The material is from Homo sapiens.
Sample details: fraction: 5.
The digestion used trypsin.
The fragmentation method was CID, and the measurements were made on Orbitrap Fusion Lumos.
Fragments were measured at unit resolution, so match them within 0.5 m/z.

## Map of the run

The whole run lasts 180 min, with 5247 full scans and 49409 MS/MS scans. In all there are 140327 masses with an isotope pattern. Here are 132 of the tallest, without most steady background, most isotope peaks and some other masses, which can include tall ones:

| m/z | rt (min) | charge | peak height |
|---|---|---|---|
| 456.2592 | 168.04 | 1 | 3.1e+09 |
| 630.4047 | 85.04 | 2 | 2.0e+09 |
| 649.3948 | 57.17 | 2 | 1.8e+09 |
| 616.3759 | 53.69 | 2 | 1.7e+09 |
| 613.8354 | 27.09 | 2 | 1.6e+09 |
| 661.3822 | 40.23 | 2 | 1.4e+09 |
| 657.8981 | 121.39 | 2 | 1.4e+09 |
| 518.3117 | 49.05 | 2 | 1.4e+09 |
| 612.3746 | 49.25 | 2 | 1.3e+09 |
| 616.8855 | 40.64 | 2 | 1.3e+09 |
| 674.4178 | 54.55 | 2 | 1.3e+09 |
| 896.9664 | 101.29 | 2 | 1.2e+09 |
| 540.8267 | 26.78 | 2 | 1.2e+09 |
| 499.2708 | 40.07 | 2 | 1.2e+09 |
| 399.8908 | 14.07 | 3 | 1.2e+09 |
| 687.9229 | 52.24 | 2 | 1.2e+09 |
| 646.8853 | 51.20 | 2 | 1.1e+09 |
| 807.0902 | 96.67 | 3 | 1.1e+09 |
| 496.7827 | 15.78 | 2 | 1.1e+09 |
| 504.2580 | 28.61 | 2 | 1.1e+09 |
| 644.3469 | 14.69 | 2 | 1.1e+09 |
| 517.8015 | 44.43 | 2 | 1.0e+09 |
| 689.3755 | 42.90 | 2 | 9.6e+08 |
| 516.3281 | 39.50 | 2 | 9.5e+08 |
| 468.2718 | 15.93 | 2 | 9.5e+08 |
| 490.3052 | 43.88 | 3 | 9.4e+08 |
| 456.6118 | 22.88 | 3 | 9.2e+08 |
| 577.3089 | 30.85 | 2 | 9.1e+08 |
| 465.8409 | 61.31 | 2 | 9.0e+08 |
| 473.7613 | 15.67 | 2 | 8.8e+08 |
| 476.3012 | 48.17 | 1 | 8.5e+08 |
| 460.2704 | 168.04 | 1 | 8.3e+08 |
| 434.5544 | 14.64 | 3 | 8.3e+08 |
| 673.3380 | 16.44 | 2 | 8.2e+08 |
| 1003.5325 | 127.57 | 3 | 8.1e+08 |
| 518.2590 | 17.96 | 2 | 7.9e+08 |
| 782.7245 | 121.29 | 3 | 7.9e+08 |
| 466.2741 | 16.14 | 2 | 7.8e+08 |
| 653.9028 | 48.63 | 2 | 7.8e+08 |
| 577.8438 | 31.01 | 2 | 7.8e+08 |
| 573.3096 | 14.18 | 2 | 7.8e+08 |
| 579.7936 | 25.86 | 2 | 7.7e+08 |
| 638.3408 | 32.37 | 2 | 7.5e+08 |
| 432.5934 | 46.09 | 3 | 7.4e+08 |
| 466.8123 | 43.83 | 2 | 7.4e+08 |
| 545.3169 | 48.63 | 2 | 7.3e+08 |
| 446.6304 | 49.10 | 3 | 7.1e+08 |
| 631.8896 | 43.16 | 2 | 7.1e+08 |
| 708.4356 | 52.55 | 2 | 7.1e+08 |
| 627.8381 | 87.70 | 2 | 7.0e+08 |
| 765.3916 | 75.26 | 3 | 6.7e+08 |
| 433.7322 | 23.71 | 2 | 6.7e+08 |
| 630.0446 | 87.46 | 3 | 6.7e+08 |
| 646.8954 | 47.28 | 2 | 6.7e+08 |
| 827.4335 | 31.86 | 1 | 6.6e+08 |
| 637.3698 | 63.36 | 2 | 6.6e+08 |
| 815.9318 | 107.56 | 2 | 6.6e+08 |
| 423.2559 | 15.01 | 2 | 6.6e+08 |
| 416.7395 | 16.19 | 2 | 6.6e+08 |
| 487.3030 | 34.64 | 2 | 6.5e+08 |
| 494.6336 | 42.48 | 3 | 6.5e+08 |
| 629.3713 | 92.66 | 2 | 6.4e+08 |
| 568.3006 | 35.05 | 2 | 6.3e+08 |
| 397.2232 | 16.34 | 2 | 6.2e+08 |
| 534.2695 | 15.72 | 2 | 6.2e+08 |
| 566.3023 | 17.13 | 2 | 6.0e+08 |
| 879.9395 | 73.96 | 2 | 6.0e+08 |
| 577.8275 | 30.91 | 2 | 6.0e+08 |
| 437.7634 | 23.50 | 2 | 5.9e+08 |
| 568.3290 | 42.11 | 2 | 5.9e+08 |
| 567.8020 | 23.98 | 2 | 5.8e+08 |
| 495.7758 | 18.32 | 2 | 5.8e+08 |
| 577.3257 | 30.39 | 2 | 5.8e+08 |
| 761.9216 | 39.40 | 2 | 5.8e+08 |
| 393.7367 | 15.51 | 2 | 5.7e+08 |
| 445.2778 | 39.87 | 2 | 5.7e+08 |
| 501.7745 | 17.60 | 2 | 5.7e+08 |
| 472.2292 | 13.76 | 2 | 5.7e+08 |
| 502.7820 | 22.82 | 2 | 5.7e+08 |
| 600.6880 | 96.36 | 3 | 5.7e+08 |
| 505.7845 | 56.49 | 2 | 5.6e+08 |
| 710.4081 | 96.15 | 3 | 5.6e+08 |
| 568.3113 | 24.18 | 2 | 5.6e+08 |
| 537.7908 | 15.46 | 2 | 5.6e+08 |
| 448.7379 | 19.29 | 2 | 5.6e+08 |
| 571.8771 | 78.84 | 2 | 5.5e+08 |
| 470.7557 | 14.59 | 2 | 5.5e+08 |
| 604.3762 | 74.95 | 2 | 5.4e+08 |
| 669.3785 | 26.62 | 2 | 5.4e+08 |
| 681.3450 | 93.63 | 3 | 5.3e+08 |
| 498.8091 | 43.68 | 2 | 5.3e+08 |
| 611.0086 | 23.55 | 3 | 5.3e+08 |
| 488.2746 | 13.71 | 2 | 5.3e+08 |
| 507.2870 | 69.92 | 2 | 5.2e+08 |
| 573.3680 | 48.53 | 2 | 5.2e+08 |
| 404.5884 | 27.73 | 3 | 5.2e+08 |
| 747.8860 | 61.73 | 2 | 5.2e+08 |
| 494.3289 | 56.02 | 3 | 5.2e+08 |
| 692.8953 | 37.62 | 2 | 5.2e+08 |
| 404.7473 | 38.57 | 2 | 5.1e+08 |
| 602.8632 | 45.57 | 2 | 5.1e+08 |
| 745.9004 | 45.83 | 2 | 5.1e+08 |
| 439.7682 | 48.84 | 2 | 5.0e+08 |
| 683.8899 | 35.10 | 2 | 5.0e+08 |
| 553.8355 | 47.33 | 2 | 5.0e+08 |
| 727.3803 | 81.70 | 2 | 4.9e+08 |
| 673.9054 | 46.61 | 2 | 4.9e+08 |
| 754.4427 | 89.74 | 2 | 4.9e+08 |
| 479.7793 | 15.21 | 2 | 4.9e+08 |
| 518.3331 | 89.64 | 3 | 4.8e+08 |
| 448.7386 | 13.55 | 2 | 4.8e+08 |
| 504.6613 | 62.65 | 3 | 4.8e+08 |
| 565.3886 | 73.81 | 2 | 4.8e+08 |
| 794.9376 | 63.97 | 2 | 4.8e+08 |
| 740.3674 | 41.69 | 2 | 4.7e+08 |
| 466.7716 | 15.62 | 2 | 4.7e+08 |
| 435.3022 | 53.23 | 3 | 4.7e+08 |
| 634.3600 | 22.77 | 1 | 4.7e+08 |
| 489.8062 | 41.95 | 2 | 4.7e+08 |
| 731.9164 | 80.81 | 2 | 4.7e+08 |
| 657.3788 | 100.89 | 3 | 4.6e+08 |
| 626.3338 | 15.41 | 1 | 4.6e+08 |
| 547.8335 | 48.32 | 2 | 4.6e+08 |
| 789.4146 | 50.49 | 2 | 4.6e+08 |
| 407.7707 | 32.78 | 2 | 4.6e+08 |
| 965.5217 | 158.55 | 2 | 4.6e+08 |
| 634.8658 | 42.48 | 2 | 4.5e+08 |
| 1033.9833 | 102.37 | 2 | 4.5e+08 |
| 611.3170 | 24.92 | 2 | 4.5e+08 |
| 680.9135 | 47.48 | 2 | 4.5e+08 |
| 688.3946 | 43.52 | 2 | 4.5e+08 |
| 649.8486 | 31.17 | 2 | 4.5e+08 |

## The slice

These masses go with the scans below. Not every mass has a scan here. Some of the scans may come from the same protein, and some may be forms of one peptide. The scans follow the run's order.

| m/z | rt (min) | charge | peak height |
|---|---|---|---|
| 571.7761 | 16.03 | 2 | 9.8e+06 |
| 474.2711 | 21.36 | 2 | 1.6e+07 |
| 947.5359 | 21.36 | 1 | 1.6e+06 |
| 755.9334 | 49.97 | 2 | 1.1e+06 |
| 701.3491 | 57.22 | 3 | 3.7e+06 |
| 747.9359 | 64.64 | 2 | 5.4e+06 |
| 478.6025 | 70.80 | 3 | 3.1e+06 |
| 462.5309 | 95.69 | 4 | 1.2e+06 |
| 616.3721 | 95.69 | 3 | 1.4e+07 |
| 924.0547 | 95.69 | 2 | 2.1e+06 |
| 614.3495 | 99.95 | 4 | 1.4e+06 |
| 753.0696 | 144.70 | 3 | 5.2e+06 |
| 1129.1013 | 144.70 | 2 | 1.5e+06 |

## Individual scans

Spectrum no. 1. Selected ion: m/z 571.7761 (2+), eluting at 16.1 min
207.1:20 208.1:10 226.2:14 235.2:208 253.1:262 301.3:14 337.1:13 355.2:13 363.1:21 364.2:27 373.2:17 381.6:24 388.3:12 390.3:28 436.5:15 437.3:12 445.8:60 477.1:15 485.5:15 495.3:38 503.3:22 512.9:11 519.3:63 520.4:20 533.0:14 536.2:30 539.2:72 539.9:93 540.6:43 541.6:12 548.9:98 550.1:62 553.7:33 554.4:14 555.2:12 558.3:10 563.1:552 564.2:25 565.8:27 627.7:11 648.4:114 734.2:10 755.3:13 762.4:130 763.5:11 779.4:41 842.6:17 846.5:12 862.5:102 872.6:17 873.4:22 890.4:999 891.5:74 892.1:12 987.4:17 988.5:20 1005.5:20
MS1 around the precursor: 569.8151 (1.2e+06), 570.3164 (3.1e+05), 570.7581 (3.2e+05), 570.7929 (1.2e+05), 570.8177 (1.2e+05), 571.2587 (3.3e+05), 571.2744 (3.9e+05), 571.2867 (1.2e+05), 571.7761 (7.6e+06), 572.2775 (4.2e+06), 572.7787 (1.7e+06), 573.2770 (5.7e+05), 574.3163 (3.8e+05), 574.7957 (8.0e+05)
Putative IDs:
1. [+229.1629]-ASMENQPH (confidence 0.99)
Marked peaks: 235.2 is y2-18; 253.1 is y2; 363.1 is y3-18; 364.2 is y3-17; 495.3 is y4; 519.3 is b3; 520.4 is b3 M+1; 563.1 is prec-18^2; 648.4 is b4; 762.4 is b5; 763.5 is b5 M+1; 862.5 is a6; 873.4 is b6-17; 890.4 is b6; 891.5 is b6 M+1

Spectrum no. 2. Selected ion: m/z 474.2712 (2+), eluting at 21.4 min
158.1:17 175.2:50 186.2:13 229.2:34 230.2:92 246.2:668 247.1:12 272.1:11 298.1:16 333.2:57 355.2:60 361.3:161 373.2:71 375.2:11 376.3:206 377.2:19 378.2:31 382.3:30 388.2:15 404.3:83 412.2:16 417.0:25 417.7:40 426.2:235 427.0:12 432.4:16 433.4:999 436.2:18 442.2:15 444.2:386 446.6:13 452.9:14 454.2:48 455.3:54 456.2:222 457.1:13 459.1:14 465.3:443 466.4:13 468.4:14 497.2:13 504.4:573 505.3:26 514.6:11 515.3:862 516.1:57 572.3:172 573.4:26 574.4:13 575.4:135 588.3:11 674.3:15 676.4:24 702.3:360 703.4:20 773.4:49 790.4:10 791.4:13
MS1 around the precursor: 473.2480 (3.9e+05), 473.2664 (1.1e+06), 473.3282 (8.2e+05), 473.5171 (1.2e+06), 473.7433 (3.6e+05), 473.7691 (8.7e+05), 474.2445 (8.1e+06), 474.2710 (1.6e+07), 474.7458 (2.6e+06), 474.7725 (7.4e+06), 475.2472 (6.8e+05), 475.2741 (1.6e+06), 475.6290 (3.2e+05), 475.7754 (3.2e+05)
Putative IDs:
1. [+42.0106]-AASTAAGK[+229.1629] (confidence 0.99)
Marked peaks: 355.2 is b4-18; 373.2 is b4; 376.3 is y1; 377.2 is y1 M+1; 382.3 is y6^2; 417.7 is y7^2; 426.2 is b5-18; 427.0 is b5-18 M+1; 433.4 is y2; 444.2 is b5; 465.3 is prec-18^2; 504.4 is y3; 505.3 is y3 M+1; 515.3 is b6; 572.3 is b7; 573.4 is b7 M+1; 575.4 is y4; 676.4 is y5

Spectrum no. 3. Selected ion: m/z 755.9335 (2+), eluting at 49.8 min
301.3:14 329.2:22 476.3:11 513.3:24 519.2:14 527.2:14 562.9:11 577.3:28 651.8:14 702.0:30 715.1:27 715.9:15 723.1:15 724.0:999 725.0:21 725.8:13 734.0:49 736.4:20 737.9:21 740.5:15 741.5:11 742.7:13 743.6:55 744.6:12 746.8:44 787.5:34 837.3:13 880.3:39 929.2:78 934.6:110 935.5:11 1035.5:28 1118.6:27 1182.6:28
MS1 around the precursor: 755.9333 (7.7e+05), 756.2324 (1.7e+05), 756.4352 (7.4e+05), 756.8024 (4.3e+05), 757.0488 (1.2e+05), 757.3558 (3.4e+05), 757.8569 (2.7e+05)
Putative IDs:
1. [+229.1629]-VM[+15.9949]TPPPQGAVIR (confidence 0.90)
Marked peaks: 329.2 is b1; 476.3 is b2; 577.3 is b3; 746.8 is prec-18^2; 934.6 is y9; 935.5 is y9 M+1; 1182.6 is y11

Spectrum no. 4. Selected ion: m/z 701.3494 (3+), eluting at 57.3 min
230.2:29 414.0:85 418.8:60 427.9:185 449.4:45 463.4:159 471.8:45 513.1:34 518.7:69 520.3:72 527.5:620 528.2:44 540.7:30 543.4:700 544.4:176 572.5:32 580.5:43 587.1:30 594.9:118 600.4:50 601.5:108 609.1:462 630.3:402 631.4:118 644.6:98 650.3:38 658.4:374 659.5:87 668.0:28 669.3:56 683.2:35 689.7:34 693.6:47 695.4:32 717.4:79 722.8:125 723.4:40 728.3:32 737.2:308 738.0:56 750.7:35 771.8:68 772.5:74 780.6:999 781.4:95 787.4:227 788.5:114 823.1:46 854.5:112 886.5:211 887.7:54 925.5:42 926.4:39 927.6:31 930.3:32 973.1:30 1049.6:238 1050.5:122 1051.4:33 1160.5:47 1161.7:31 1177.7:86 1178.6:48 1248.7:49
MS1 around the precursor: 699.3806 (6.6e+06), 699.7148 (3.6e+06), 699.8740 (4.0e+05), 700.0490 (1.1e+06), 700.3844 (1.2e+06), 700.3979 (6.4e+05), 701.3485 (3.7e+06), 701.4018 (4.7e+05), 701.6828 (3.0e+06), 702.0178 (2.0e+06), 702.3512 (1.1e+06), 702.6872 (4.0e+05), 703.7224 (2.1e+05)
Putative IDs:
1. [+229.1629]-VEGN[+0.9840]SHAQYVEDPITGR (confidence 0.98)
Marked peaks: 427.9 is b6^2; 463.4 is b7^2; 527.5 is b8^2; 543.4 is y5; 544.4 is y5 M+1; 609.1 is b9^2; 630.3 is b4; 631.4 is b4 M+1; 658.4 is y6; 659.5 is y6 M+1; 693.6 is y12^2; 717.4 is b5; 722.8 is b11^2; 737.2 is y13^2; 780.6 is b12^2; 787.4 is y7; 788.5 is y7 M+1; 823.1 is y15^2; 854.5 is b6; 886.5 is y8; 925.5 is b7; 1049.6 is y9; 1050.5 is y9 M+1; 1177.7 is y10; 1178.6 is y10 M+1; 1248.7 is y11

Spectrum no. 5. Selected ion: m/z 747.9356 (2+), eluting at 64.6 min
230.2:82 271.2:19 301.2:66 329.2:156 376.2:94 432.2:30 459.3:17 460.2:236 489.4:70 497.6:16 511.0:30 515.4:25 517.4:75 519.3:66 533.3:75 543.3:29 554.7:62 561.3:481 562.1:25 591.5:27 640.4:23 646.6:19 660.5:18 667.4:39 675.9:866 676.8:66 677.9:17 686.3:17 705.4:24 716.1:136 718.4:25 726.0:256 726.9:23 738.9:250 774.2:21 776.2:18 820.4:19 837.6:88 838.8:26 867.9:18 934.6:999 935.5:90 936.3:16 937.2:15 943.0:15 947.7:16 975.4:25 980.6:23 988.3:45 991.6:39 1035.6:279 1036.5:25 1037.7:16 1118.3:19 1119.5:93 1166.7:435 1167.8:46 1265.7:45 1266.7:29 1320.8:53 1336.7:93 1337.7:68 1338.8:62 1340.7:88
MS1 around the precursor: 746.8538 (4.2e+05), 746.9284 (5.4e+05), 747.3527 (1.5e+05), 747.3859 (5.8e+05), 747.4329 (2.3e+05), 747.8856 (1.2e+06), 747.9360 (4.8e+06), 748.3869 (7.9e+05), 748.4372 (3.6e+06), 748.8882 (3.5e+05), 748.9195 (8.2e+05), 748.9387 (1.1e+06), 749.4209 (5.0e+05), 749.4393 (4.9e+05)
Relative to scan 3, the neutral mass is about 16.00 Da lighter. Shared peaks include scan 3's b1 and y9. Moved by the same mass: scan 3's b2 to 460.2, b3 to 561.3, y11 to 1166.7.
Putative IDs:
1. [+229.1629]-VMTPPPQGAVIR (confidence 0.99)
Marked peaks: 301.2 is a1; 329.2 is b1; 432.2 is a2; 460.2 is b2; 515.4 is y5; 533.3 is a3; 543.3 is b3-18; 561.3 is b3; 562.1 is b3 M+1; 640.4 is b4-18; 738.9 is prec-18^2; 837.6 is y8; 838.8 is y8 M+1; 934.6 is y9; 935.5 is y9 M+1; 980.6 is b7; 1035.6 is y10; 1036.5 is y10 M+1; 1166.7 is y11; 1167.8 is y11 M+1; 1320.8 is b11

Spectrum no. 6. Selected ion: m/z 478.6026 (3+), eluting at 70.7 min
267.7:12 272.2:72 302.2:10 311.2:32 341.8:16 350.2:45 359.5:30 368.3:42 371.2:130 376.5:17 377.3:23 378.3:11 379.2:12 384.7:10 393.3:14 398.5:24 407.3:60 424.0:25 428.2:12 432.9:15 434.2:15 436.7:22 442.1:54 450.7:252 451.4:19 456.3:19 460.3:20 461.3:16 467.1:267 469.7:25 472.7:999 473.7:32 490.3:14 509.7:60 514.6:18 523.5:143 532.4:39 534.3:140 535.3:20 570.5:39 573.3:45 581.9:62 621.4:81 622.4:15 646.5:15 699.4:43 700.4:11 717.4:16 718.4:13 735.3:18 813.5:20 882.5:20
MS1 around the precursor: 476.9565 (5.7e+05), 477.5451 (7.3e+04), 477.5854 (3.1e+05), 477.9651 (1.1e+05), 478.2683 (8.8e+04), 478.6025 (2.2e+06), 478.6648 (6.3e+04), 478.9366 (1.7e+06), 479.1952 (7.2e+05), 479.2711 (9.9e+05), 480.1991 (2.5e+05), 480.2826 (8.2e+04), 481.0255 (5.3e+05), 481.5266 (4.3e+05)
Putative IDs:
1. [+229.1629]-LLNENSYVPR (confidence 0.99)
Marked peaks: 272.2 is y2; 311.2 is y5^2; 368.3 is y6^2; 371.2 is y3; 407.3 is b5^2; 450.7 is b6^2; 472.7 is prec-18^3; 523.5 is b7-18^2; 532.4 is b7^2; 534.3 is y4; 535.3 is y4 M+1; 570.5 is b3; 581.9 is b8^2; 621.4 is y5; 622.4 is y5 M+1; 699.4 is b4; 700.4 is b4 M+1; 813.5 is b5; 882.5 is b6-18

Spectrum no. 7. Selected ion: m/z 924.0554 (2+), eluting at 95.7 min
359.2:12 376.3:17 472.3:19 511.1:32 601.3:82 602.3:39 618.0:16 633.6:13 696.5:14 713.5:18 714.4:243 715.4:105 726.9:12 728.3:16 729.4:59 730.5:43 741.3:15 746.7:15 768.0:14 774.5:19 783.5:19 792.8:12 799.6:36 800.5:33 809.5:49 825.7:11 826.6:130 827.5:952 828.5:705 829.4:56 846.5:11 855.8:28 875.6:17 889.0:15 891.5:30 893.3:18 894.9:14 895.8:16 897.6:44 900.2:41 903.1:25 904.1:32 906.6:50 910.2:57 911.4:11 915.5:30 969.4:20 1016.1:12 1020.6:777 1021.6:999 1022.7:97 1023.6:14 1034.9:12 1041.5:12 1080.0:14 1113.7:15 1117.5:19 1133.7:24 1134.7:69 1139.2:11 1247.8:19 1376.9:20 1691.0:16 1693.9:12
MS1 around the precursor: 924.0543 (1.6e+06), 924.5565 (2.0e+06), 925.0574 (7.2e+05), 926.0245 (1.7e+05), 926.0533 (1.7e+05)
Putative IDs:
1. [+229.1629]-ELELLPPPPQQK[+229.1629] (confidence 0.99)
Marked peaks: 376.3 is y1; 511.1 is y7^2; 601.3 is b3; 602.3 is b3 M+1; 714.4 is b4; 715.4 is b4 M+1; 729.4 is y4; 799.6 is a5; 826.6 is y5; 827.5 is b5; 1020.6 is y7; 1021.6 is b7; 1022.7 is b7 M+1; 1133.7 is y8

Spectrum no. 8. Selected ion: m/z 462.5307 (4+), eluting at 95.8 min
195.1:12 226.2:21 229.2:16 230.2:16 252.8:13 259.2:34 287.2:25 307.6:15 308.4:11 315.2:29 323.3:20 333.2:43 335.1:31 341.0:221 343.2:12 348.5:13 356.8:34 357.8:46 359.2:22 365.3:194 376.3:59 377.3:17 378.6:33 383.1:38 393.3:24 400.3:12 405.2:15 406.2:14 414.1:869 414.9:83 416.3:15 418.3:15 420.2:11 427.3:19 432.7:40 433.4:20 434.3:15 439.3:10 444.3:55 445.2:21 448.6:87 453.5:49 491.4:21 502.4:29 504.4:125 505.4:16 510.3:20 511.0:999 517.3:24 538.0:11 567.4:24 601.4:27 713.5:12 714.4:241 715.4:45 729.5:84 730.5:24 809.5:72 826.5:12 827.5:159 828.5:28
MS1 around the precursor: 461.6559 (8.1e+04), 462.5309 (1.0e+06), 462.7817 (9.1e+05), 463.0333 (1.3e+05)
The same neutral mass as scan 7, at another charge and at about the same time. Recurring here: that scan's b3, b4, b5, y1, y4 and y7^2.
Putative IDs:
1. [+229.1629]-ELELLPPPPQQK[+229.1629] (confidence 0.99)
Marked peaks: 359.2 is b1; 365.3 is y4^2; 376.3 is y1; 377.3 is y1 M+1; 414.1 is y5^2 or b5^2; 444.3 is a2; 504.4 is y2; 505.4 is y2 M+1; 511.0 is y7^2; 567.4 is y8^2; 601.4 is b3; 714.4 is b4; 715.4 is b4 M+1; 729.5 is y4; 730.5 is y4 M+1; 827.5 is b5; 828.5 is b5 M+1

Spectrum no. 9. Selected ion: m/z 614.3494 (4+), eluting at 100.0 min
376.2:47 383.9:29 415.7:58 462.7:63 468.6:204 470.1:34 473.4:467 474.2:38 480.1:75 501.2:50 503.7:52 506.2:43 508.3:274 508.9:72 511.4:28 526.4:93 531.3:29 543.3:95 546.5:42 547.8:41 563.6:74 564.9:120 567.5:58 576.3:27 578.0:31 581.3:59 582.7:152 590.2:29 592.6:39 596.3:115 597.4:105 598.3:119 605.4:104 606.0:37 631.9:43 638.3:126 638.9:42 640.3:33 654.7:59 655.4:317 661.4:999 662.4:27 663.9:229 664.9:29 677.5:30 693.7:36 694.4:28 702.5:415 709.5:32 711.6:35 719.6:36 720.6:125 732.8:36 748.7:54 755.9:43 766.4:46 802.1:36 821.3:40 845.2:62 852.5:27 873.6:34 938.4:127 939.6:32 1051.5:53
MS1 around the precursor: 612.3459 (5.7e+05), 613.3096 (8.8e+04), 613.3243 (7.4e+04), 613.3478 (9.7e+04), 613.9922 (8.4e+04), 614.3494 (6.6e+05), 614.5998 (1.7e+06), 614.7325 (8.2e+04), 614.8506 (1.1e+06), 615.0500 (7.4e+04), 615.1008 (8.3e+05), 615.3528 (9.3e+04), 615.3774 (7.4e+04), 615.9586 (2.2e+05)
Putative IDs:
1. [+229.1629]-AFNFGN[+0.9840]GLQM[+15.9949]LGQK[+229.1629]PK[+229.1629] (confidence 0.95)
Marked peaks: 376.2 is y1; 468.6 is y8^3; 473.4 is y2; 474.2 is y2 M+1; 508.3 is y5^2; 526.4 is b8^2; 564.9 is y6^2; 582.7 is y12^3; 638.3 is y7^2; 663.9 is b10^2; 702.5 is y8^2; 709.5 is b4; 720.6 is b11^2; 766.4 is b5; 873.6 is y12^2; 938.4 is b7; 1051.5 is b8

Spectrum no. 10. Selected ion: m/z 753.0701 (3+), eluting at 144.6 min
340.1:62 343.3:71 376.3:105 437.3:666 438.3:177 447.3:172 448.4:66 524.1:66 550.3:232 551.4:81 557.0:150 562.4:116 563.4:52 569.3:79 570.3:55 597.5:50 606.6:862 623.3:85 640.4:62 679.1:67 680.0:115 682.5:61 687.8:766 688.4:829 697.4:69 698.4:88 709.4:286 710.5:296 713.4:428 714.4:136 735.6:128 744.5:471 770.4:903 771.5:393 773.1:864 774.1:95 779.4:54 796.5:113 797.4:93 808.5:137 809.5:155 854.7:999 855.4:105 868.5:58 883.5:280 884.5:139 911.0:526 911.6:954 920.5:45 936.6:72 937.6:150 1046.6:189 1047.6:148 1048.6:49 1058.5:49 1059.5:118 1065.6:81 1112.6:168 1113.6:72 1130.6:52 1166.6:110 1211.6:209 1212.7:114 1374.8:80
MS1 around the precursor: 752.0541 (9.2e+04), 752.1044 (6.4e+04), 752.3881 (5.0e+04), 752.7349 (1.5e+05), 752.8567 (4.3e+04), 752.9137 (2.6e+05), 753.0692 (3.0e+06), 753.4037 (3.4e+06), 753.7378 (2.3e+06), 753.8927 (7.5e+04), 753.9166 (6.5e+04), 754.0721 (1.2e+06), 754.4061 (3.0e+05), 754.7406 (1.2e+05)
Putative IDs:
1. [+229.1629]-IPELGEEDVYIGYLPLAH (confidence 0.99)
Marked peaks: 340.1 is y3; 343.3 is b1; 437.3 is y4; 438.3 is y4 M+1; 524.1 is y9^2; 550.3 is y5; 557.0 is b8^2; 569.3 is b3; 597.5 is b9-18^2; 606.6 is b9^2; 679.1 is b10-18^2; 682.5 is b4; 687.8 is b10^2; 713.4 is y6; 714.4 is y6 M+1; 735.6 is b11-18^2; 744.5 is b11^2; 770.4 is y7; 771.5 is y7 M+1; 773.1 is b12^2; 779.4 is y14-18^2; 854.7 is b13^2; 868.5 is b6; 883.5 is y8; 884.5 is y8 M+1; 911.0 is b14^2; 1046.6 is y9; 1047.6 is y9 M+1; 1112.6 is b8; 1113.6 is b8 M+1; 1211.6 is b9; 1212.7 is b9 M+1; 1374.8 is b10

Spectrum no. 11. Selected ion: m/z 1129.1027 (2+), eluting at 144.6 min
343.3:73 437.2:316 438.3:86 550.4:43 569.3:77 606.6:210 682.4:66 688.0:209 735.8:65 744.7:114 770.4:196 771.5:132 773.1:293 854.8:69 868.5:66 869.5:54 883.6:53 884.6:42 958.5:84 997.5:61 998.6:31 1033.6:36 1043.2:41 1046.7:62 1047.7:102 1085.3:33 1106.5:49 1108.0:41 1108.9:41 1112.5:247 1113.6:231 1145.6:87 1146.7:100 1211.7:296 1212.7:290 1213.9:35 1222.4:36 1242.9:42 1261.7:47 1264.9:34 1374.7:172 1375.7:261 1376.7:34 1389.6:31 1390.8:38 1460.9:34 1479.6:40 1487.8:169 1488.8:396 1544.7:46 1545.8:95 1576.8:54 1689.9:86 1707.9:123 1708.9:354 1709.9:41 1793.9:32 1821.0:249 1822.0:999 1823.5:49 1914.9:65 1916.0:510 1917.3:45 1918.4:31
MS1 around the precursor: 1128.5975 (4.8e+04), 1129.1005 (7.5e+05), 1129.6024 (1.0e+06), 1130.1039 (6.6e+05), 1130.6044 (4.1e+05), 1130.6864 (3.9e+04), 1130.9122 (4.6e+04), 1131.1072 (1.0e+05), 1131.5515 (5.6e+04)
The same neutral mass as scan 10, at another charge and at about the same time. Shared peaks include that scan's b8, b9, b10, y4, y5, y7, y8 and y9.
Putative IDs:
1. [+229.1629]-IPELGEEDVYIGYLPLAH (confidence 0.99)
Marked peaks: 343.3 is b1; 437.2 is y4; 438.3 is y4 M+1; 550.4 is y5; 569.3 is b3; 682.4 is b4; 770.4 is y7; 868.5 is b6; 883.6 is y8; 997.5 is b7; 998.6 is b7 M+1; 1046.7 is y9; 1112.5 is b8; 1145.6 is y10; 1211.7 is b9; 1374.7 is b10; 1389.6 is y12; 1487.8 is b11; 1544.7 is b12; 1689.9 is b13-18; 1707.9 is b13; 1821.0 is b14; 1914.9 is y17

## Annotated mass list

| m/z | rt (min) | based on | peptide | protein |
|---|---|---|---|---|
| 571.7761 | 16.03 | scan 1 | [+229.1629]-ASMENQPH | ACSL3 |
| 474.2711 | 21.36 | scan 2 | [+42.0106]-AASTAAGK[+229.1629] | CRNKL1 |
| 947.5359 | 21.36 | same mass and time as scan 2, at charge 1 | [+42.0106]-AASTAAGK[+229.1629] | CRNKL1 |
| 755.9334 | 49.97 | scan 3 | [+229.1629]-VM[+15.9949]TPPPQGAVIR | TP63 |
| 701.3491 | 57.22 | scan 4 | [+229.1629]-VEGN[+0.9840]SHAQYVEDPITGR | TP63 |
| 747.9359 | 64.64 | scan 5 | [+229.1629]-VMTPPPQGAVIR | TP63 |
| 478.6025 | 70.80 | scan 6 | [+229.1629]-LLNENSYVPR | TFRC |
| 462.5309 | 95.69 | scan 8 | [+229.1629]-ELELLPPPPQQK[+229.1629] | CRNKL1 |
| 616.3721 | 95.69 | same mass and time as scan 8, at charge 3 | [+229.1629]-ELELLPPPPQQK[+229.1629] | CRNKL1 |
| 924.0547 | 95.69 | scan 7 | [+229.1629]-ELELLPPPPQQK[+229.1629] | CRNKL1 |
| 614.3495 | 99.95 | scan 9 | [+229.1629]-AFNFGN[+0.9840]GLQM[+15.9949]LGQK[+229.1629]PK[+229.1629] | ACSL3 |
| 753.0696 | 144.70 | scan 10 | [+229.1629]-IPELGEEDVYIGYLPLAH | ACSL3 |
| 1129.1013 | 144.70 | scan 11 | [+229.1629]-IPELGEEDVYIGYLPLAH | ACSL3 |

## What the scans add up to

- Scans 1, 9, 10 and 11: 3 peptides of Fatty acid CoA ligase Acsl3 (ACSL3, O95573). These scans cover residues 144-159, 266-273 and 315-332 of its 720 residues.
- Scans 2, 7 and 8: 2 peptides of Crooked neck-like protein 1 (CRNKL1, Q9BZJ0). These scans cover residues 163-170 and 202-213 of its 848 residues.
- Scans 3, 4 and 5: 2 peptides of Tumor protein 63 (TP63, Q9H3D4). These scans cover residues 215-226 and 267-283 of its 680 residues.